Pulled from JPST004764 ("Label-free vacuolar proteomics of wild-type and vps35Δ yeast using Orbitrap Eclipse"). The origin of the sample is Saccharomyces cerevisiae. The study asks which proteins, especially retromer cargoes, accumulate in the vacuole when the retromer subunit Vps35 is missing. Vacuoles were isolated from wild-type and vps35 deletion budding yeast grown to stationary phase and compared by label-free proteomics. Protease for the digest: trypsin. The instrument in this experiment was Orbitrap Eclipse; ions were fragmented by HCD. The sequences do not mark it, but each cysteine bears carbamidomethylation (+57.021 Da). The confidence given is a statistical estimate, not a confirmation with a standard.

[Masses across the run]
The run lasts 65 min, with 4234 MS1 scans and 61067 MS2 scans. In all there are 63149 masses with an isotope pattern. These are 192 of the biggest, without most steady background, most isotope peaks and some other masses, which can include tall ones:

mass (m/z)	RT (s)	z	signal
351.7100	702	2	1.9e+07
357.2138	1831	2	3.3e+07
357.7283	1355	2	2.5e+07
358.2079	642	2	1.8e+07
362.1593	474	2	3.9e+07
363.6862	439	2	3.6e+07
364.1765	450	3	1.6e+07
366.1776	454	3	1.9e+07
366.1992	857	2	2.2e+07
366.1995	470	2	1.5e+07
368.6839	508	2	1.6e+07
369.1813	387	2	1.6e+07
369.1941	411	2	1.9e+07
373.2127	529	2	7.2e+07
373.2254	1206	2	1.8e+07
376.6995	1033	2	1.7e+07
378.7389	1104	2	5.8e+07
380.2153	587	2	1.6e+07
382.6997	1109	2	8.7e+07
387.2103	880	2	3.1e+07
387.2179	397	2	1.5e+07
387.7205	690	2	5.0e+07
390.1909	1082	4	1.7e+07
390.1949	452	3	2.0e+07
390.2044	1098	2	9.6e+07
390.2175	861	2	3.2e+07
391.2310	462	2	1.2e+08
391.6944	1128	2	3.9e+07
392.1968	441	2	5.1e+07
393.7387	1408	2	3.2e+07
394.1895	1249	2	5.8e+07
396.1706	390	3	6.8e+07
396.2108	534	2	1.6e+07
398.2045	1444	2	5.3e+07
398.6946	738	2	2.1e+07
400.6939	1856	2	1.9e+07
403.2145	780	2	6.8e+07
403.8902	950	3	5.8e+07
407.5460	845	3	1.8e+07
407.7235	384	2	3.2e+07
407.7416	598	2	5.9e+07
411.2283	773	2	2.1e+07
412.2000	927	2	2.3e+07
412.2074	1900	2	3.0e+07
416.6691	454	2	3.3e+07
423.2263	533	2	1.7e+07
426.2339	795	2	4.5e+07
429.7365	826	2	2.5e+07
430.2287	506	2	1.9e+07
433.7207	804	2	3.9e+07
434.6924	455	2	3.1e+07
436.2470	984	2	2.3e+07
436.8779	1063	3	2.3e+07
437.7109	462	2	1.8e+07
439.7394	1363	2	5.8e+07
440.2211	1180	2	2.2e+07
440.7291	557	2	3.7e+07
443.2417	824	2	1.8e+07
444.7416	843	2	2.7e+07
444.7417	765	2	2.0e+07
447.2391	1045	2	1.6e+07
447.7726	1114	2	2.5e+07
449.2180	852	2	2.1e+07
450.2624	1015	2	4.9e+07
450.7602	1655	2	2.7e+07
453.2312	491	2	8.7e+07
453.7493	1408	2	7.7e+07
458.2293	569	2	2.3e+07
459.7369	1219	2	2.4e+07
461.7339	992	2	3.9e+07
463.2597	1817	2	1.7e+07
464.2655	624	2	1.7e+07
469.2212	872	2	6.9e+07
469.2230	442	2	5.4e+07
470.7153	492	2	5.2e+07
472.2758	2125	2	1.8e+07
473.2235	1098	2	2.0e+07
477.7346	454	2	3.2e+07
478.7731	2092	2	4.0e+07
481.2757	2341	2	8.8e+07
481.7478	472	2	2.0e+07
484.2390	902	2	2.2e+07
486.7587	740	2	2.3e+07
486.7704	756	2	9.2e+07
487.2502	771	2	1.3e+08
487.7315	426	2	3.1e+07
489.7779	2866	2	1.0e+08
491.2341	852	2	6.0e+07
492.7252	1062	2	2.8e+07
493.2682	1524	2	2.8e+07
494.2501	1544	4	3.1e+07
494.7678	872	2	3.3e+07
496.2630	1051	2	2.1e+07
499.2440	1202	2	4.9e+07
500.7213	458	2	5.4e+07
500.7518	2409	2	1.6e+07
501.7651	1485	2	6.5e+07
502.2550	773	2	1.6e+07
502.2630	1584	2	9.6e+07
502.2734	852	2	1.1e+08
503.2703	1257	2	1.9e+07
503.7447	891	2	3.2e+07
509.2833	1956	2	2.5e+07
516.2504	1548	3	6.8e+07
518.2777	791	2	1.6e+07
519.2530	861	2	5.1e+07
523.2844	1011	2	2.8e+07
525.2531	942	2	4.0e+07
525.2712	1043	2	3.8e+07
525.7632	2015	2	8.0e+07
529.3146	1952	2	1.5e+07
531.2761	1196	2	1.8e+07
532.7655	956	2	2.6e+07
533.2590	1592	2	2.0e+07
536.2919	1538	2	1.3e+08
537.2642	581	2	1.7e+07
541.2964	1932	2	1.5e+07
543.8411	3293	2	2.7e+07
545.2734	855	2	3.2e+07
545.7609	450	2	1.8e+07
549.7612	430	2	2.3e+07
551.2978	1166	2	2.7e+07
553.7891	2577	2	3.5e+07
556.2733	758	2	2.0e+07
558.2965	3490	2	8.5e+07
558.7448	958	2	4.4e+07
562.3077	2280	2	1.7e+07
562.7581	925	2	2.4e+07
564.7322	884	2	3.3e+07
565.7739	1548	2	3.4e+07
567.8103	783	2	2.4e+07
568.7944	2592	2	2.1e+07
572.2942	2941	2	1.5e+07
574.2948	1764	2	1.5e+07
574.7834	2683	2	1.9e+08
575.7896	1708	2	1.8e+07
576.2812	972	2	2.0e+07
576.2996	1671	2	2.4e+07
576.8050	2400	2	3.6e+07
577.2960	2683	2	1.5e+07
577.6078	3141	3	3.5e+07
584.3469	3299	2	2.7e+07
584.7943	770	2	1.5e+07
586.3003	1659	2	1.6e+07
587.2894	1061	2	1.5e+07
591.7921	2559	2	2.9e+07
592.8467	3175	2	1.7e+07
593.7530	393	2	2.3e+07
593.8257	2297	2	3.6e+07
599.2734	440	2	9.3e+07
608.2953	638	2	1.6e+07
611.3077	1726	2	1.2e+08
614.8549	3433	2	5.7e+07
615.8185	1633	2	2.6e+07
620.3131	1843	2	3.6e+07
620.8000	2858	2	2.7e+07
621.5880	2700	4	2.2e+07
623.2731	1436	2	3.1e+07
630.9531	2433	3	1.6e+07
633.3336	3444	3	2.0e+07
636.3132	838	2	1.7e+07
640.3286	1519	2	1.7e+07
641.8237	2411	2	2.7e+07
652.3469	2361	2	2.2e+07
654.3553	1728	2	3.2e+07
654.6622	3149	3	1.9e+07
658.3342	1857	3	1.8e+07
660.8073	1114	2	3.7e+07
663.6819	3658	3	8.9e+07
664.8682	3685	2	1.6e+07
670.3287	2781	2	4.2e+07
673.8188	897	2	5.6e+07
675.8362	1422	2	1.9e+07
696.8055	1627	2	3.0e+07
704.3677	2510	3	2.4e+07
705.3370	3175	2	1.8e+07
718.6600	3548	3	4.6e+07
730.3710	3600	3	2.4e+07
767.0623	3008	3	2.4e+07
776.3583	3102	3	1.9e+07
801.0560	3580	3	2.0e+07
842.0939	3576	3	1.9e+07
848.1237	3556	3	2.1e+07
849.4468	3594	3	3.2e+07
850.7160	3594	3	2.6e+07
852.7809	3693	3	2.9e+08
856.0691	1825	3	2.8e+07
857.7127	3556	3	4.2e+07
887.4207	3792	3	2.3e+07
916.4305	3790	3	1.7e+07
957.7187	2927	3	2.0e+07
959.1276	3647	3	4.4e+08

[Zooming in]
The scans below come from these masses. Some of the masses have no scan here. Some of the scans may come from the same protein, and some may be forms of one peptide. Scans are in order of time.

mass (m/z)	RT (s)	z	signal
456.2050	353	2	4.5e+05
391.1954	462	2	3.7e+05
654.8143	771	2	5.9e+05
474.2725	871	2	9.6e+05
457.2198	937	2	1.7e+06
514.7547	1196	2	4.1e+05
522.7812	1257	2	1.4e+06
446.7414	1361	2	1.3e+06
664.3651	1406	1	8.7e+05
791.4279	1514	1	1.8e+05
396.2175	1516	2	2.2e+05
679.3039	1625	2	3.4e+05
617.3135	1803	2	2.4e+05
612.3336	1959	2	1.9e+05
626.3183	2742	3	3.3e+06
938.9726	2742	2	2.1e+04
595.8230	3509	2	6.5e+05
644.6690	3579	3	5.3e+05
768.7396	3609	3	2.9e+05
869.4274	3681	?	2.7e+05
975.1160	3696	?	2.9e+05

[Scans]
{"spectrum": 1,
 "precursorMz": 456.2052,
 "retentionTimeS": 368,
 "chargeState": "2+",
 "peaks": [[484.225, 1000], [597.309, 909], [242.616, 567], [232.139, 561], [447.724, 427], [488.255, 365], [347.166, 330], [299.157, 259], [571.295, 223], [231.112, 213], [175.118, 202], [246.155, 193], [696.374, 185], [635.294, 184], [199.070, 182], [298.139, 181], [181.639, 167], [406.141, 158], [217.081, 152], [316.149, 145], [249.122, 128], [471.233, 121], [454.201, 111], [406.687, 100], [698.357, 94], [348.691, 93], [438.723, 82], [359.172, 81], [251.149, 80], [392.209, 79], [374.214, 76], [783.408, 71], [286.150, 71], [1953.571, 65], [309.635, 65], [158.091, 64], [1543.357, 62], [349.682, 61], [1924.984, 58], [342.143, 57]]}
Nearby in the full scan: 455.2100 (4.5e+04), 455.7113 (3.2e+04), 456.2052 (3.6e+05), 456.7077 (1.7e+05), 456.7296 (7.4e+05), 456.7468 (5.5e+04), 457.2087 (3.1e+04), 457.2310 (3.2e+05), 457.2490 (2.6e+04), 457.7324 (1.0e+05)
Candidate sequences:
  EFM[Oxidation]NQAR: 99%
Fragment assignments:
- y1-NH3, 158.091
- y1, 175.118
- y2, 246.155
- a2, 249.122
- y5-NH3^2, 309.635
- y3, 374.214
- b3-H2O, 406.141
- y4-NH3, 471.233
- y4, 488.255
- y5-CH4SO, 571.295
- y5, 635.294
Apparently also in the isolation window: ESVIHDGR, 2+, precursor 456.73. Ions: b2 217.081, y2 232.139, b3 316.149, y3 347.166, y4 484.225, y5 597.309, y6 696.374, y7 783.408

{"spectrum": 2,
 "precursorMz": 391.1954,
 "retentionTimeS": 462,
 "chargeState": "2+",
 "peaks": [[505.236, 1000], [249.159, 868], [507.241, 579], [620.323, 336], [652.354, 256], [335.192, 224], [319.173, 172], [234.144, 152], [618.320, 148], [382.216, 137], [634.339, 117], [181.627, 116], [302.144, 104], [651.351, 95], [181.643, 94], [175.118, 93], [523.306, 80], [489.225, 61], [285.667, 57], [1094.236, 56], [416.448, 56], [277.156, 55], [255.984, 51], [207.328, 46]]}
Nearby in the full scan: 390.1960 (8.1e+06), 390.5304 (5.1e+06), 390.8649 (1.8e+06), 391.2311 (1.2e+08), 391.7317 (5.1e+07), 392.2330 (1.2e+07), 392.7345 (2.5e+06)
Candidate sequences:
  YIGEGSR: 80%
Fragment assignments:
- y1, 175.118
- a2, 249.159
- b2, 277.156
- y3-NH3, 302.144
- y3, 319.173
- y5, 505.236
- y6, 618.320

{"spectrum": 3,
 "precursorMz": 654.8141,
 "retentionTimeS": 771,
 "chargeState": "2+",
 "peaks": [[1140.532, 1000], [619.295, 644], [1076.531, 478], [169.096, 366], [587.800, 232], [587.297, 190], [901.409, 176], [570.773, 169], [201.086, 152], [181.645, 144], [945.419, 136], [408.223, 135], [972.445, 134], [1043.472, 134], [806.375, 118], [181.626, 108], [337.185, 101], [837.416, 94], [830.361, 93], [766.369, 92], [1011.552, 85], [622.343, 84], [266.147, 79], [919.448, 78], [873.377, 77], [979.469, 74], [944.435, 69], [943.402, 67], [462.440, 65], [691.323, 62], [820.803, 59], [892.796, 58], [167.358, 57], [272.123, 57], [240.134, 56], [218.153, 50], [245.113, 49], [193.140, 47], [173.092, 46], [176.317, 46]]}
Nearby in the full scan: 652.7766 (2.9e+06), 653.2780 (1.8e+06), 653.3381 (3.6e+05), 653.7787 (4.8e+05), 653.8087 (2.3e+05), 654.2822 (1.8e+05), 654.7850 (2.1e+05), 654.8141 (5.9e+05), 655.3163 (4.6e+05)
Candidate sequences:
  APPAAASYSQAM[Oxidation]K: 99%
Fragment assignments:
- b2, 169.096
- internal-PAA, 240.134
- b3, 266.147
- b4, 337.185
- b5, 408.223
- y11^2, 570.773
- y12-CH4SO^2, 587.297
- y12-CH4SO^2 M+1, 587.800
- y12^2, 619.295
- y7-CH4SO, 766.369
- y7, 830.361
- y8, 901.409
- b10, 944.435
- y9, 972.445
- y10, 1043.472
- y11-CH4SO, 1076.531
- y11, 1140.532

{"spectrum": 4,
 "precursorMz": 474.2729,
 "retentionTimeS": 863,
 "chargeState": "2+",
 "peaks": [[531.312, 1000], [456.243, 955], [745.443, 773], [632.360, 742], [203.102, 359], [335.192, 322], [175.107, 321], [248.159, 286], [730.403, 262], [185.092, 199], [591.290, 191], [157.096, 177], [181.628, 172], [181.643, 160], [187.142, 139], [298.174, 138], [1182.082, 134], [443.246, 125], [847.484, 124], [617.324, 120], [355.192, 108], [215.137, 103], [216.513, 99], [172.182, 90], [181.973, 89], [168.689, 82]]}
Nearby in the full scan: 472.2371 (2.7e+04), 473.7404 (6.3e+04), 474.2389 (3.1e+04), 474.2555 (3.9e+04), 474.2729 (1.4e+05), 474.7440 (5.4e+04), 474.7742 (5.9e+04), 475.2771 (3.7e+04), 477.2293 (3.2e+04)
Candidate sequences:
  TTLTPVSTK: 99%
Fragment assignments:
- a2, 175.107
- b2-H2O, 185.092
- internal-TL-CO, 187.142
- b2, 203.102
- internal-TL, 215.137
- y2, 248.159
- b3-H2O, 298.174
- y3, 335.192
- y5, 531.312
- y6, 632.360
- y7, 745.443

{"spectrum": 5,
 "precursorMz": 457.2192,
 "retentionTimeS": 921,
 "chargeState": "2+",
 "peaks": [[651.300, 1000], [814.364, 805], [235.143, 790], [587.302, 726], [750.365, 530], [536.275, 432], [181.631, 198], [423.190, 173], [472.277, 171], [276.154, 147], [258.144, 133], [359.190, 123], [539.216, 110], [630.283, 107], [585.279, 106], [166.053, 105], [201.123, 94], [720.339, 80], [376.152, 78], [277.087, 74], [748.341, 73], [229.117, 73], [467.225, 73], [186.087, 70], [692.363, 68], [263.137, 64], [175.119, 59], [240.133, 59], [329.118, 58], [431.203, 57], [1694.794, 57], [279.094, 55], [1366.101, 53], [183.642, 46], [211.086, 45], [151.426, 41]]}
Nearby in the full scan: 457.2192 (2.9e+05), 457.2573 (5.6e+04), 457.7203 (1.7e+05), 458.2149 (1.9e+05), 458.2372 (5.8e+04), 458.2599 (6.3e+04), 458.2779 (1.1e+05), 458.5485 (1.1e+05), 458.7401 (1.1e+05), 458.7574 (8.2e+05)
Candidate sequences:
  VYDLM[Oxidation]EK: 99%
Fragment assignments:
- internal-DL-CO, 201.123
- internal-DL, 229.117
- a2, 235.143
- y2-H2O, 258.144
- b2, 263.137
- y2, 276.154
- internal-M[Oxidation]E, 277.087
- y3-CH4SO, 359.190
- internal-DLM[Oxidation], 376.152
- y3, 423.190
- y4-CH4SO, 472.277
- y4, 536.275
- internal-YDLM[Oxidation], 539.216
- y5-CH4SO, 587.302
- y5, 651.300
- y6-CH4SO, 750.365
- y6, 814.364

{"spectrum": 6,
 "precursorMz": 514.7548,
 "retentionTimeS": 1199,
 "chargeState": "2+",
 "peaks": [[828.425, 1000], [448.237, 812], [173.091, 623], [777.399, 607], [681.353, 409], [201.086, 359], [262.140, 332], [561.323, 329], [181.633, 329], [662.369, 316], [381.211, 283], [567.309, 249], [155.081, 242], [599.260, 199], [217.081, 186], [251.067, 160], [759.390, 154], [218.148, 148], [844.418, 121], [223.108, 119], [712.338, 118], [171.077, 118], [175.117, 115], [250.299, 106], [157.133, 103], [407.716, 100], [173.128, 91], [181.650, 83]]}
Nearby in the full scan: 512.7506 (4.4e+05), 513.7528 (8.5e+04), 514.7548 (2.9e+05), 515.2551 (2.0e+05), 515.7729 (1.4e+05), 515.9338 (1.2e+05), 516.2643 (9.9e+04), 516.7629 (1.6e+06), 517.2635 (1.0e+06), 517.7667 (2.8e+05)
Candidate sequences:
  AEFNSVYAK: 99%
Fragment assignments:
- a2, 173.091
- b2, 201.086
- y2, 218.148
- y3, 381.211
- y5, 567.309
- y6, 681.353
- y7, 828.425

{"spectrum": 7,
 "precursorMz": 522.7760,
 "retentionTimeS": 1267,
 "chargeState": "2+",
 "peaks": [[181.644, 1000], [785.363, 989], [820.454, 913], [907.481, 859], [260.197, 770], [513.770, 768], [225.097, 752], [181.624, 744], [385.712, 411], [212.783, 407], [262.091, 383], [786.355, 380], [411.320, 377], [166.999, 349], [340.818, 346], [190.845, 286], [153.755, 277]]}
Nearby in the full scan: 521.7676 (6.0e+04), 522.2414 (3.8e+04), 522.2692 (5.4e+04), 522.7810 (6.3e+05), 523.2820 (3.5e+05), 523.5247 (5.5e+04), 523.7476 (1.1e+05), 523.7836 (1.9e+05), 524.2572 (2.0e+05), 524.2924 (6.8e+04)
Candidate sequences:
  HSFLANDLK: 70%
Fragment assignments:
- b2, 225.097
- y2, 260.197
- parent-H2O^2, 513.770
- b7, 785.363
- y7, 820.454
- y8, 907.481

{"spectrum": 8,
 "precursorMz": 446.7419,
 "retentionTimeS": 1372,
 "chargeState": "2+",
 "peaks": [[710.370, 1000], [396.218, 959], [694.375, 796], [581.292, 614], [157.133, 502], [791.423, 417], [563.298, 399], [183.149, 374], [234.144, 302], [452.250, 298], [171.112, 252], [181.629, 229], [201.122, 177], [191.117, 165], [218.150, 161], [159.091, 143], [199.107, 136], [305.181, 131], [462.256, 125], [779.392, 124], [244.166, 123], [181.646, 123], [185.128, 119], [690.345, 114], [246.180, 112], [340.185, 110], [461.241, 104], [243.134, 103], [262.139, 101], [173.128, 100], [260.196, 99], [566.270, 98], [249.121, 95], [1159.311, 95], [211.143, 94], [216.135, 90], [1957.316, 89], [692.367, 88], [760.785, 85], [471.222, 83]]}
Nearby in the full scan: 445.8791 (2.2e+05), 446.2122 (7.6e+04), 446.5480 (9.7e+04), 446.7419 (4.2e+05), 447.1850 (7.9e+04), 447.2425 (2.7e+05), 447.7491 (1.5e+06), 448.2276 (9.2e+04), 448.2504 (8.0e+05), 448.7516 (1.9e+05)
Candidate sequences:
  TPLEFASK: 99%
Fragment assignments:
- a2, 171.112
- internal-PL-CO, 183.149
- b2, 199.107
- internal-PL, 211.143
- y2-H2O, 216.135
- y2, 234.144
- internal-LE, 243.134
- y3, 305.181
- internal-PLE, 340.185
- y7^2, 396.218
- y4, 452.250
- internal-LEFA, 461.241
- y5, 581.292
- y6, 694.375
- y7, 791.423

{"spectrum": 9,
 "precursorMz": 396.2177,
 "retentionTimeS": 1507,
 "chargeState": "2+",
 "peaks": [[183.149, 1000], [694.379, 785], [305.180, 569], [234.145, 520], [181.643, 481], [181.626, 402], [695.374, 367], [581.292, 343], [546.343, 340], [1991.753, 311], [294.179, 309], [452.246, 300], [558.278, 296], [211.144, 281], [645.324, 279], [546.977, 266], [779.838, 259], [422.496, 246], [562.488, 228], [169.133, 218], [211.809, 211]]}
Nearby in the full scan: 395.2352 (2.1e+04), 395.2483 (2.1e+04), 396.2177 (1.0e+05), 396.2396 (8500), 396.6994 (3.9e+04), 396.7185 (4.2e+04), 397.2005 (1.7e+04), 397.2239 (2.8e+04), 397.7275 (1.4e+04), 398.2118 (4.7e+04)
Relative to scan 8, the neutral mass is about 101.05 Da lighter. The peaks in common include that scan's y2, y3, y4, y5 and y6.
Candidate sequences:
  PLEFASK: 99%
Fragment assignments:
- a2, 183.149
- b2, 211.144
- y2, 234.145
- y3, 305.180
- y4, 452.246
- y5, 581.292
- b6, 645.324
- y6, 694.379

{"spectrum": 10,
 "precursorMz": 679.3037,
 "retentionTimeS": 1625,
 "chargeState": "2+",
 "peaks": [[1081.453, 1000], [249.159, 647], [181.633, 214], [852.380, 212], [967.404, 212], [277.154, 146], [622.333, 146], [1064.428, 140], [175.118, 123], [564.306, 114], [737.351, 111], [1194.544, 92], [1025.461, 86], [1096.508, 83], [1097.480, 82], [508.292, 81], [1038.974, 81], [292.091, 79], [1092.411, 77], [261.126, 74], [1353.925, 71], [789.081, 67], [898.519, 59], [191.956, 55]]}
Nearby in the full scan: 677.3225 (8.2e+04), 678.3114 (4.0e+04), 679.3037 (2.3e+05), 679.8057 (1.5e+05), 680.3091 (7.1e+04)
Candidate sequences:
  YLNDDDNGYIR: 99%
Fragment assignments:
- y1, 175.118
- a2, 249.159
- b2, 277.154
- y4, 508.292
- y5, 622.333
- y6, 737.351
- y7, 852.380
- y8, 967.404
- y9-NH3, 1064.428
- y9, 1081.453
- y10, 1194.544

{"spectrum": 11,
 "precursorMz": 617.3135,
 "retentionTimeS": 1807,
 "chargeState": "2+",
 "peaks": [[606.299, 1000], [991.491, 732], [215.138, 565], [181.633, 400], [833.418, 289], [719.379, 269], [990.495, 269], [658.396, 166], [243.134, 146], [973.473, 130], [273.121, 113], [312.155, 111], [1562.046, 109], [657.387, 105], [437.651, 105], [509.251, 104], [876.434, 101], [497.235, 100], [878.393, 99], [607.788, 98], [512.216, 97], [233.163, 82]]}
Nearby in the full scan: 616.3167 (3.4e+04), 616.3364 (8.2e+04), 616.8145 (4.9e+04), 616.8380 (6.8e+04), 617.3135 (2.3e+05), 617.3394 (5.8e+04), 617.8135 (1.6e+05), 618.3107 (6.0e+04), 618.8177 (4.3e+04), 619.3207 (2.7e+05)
Candidate sequences:
  EISANLPNYGR: 99%
Fragment assignments:
- a2, 215.138
- b2, 243.134
- internal-SAN, 273.121
- b3-H2O, 312.155
- b5-H2O, 497.235
- y4, 509.251
- y5, 606.299
- y6, 719.379
- y7, 833.418
- y9-H2O, 973.473
- y9, 991.491

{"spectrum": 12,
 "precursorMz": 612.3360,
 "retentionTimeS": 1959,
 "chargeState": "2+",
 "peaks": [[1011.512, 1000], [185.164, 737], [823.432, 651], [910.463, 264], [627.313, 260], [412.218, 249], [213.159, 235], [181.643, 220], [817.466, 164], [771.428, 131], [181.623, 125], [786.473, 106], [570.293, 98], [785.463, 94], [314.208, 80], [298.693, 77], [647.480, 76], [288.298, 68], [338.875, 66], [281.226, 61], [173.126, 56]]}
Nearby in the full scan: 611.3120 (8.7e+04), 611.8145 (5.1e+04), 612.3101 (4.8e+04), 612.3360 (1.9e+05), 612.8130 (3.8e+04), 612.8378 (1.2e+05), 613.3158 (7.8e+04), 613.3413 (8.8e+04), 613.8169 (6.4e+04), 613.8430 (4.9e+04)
Candidate sequences:
  VITSPVGPYYK: 99%
Fragment assignments:
- a2, 185.164
- b2, 213.159
- b3, 314.208
- y7^2, 412.218
- y4, 570.293
- y5, 627.313
- y7, 823.432
- y8, 910.463
- y9, 1011.512

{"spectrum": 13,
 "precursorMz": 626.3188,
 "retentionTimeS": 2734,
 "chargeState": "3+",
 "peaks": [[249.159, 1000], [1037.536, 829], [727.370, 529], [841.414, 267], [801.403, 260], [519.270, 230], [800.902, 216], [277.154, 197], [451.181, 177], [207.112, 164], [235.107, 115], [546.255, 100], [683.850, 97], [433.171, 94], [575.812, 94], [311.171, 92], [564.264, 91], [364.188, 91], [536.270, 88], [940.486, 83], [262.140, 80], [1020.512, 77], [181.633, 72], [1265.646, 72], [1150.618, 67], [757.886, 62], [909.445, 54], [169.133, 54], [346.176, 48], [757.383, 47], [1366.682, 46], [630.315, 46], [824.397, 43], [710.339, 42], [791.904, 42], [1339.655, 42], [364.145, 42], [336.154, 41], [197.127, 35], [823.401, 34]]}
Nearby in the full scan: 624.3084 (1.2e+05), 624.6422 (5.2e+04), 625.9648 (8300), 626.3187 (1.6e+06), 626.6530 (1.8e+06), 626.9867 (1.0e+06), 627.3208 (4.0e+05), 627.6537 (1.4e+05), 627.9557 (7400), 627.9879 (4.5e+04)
Candidate sequences:
  YISFTDLPVNPPRDDK: 99%
Fragment assignments:
- internal-PV-CO, 169.133
- internal-PV, 197.127
- internal-SF-CO, 207.112
- internal-SF, 235.107
- a2, 249.159
- y2, 262.140
- b2, 277.154
- internal-PVN, 311.171
- internal-SFT, 336.154
- b3-H2O, 346.176
- b3, 364.188
- internal-SFTD, 451.181
- y9^2, 519.270
- y10^2, 575.812
- y5, 630.315
- y12^2, 683.850
- y6-NH3, 710.339
- y6, 727.370
- y13^2, 757.383
- y13^2 M+1, 757.886
- y14-H2O^2, 791.904
- y14^2, 800.902
- y14^2 M+1, 801.403
- y7-H2O, 823.401
- y7, 841.414
- y8, 940.486
- y9-NH3, 1020.512
- y9, 1037.536
- y10, 1150.618
- y11, 1265.646
- y12, 1366.682

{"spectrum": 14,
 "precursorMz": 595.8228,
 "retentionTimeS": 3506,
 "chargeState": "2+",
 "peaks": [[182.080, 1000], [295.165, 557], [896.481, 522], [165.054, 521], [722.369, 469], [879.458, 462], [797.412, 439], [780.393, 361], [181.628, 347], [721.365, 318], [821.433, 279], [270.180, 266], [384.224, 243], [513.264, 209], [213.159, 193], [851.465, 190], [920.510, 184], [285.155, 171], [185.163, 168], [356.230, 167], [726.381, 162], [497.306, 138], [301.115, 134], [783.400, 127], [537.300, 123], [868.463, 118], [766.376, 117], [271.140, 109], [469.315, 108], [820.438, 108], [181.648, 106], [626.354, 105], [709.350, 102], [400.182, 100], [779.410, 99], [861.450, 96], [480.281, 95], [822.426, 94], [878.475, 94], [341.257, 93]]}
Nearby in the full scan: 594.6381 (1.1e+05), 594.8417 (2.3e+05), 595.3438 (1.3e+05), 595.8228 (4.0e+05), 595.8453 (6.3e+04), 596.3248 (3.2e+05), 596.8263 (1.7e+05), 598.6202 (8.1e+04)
Candidate sequences:
  LGNVLGGDAVIY: 99%
Fragment assignments:
- y1, 182.080
- internal-VL-CO, 185.163
- internal-VL, 213.159
- internal-VLG, 270.180
- internal-GNV, 271.140
- b3, 285.155
- y2, 295.165
- internal-GGDA, 301.115
- a4, 356.230
- b4, 384.224
- a5, 469.315
- b5-NH3, 480.281
- b5, 497.306
- b6-NH3, 537.300
- b8-NH3, 709.350
- b8, 726.381
- b9-NH3, 780.393
- b9, 797.412
- b10-H2O, 878.475
- b10-NH3, 879.458
- b10, 896.481

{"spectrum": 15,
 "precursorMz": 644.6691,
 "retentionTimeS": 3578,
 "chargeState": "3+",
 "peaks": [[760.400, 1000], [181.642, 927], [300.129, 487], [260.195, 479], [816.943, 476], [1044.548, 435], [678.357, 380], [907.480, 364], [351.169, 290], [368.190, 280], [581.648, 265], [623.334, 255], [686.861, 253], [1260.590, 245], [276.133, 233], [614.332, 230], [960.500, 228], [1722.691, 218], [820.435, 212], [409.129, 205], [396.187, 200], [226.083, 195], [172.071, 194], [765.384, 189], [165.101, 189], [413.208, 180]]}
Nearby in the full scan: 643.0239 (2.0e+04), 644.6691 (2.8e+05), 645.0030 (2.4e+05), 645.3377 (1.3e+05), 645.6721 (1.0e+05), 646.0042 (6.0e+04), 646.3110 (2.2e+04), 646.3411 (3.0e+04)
Candidate sequences:
  GNQIFQSLHSFLANDLK: 90%
Fragment assignments:
- b2, 172.071
- y2, 260.195
- internal-FQ, 276.133
- b3, 300.129
- b4-NH3, 396.187
- b4, 413.208
- y11-NH3^2, 614.332
- y12-NH3^2, 678.357
- b12^2, 686.861
- y13^2, 760.400
- y14^2, 816.943
- y8, 907.480
- y9, 1044.548

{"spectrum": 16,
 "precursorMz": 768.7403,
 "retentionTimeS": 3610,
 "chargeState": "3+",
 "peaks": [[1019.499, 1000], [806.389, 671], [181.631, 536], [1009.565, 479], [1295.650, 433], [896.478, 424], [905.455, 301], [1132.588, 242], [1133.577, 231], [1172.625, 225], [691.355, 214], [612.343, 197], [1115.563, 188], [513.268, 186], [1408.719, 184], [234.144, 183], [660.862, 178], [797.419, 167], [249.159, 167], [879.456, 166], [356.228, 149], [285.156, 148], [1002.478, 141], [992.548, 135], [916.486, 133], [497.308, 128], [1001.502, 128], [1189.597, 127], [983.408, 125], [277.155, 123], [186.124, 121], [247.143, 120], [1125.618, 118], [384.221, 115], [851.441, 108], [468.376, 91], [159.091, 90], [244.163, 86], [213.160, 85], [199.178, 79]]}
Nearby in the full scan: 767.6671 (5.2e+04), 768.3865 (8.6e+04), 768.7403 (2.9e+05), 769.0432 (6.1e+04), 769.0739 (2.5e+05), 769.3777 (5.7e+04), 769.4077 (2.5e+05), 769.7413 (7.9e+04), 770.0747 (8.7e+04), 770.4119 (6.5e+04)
Compared with scan 14, the neutral mass is about 1113.57 Da heavier. The peaks in common include that scan's b3, b4, b5, b9 and b10. Shifted by that mass: scan 14's y1 to 1295.650 (y11 here), y2 to 1408.719 (y12 here).
Candidate sequences:
  LGNVLGGDAVIYLNVDNETLSK: 99%
Fragment assignments:
- internal-VL, 213.160
- y2, 234.144
- internal-IY-CO, 249.159
- internal-IY, 277.155
- b3, 285.156
- a4, 356.228
- b4, 384.221
- b5, 497.308
- y6, 691.355
- b9, 797.419
- y7, 806.389
- b10-NH3, 879.456
- b10, 896.478
- y8, 905.455
- b11-NH3, 992.548
- y9-H2O, 1001.502
- y9-NH3, 1002.478
- b11, 1009.565
- y9, 1019.499
- y10-NH3, 1115.563
- y10, 1132.588
- b12, 1172.625
- y11, 1295.650
- y12, 1408.719

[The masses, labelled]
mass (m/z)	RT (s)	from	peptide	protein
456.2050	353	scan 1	EFM[Oxidation]NQAR	YNR021W
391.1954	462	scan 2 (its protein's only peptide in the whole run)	YIGEGSR (uncertain)	RPT6, if the peptide is right (rests on one peptide)
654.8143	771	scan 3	APPAAASYSQAM[Oxidation]K	MMF1
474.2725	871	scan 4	TTLTPVSTK	MMF1
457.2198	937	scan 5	VYDLM[Oxidation]EK	ADH3
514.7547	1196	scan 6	AEFNSVYAK	MMF1 (or a close relative)
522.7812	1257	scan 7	HSFLANDLK (uncertain)	YNR021W, if the peptide is right
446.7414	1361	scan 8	TPLEFASK	LAP3
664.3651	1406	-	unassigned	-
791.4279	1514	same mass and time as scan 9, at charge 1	PLEFASK	LAP3
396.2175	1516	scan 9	PLEFASK	LAP3
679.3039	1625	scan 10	YLNDDDNGYIR	KRE6 (or a close relative)
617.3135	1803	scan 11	EISANLPNYGR	KRE6
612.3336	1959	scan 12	VITSPVGPYYK	BAT1
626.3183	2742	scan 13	YISFTDLPVNPPRDDK	YNR021W
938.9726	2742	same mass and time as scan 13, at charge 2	YISFTDLPVNPPRDDK	YNR021W
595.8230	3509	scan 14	LGNVLGGDAVIY	LAP3
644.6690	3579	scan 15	GNQIFQSLHSFLANDLK	YNR021W
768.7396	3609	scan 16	LGNVLGGDAVIYLNVDNETLSK	LAP3
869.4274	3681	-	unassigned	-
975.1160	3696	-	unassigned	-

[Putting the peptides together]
- Scans 1, 13 and 15: 3 peptides of UPF0674 endoplasmic reticulum membrane protein YNR021W (YNR021W, P53723). These scans cover residues 73-89, 201-207 and 260-275 of its 404 residues. Scan 7 may belong here too.
- Scans 3, 4 and 6: 3 peptides of Protein MMF1, mitochondrial (MMF1, P40185). These scans cover residues 19-27, 29-41 and 104-112 of its 145 residues. 1 of the peptides could also come from a close relative.
- Scans 8, 9, 14 and 16: 4 peptides of Cysteine proteinase 1, mitochondrial (LAP3, Q01532). These scans cover residues 281-288 and 317-338 of its 483 residues.
- Scans 10 and 11: 2 peptides of Beta-glucan synthesis-associated protein KRE6 (KRE6, P32486). These scans cover residues 410-420 and 583-593 of its 720 residues. 1 of the peptides could also come from a close relative.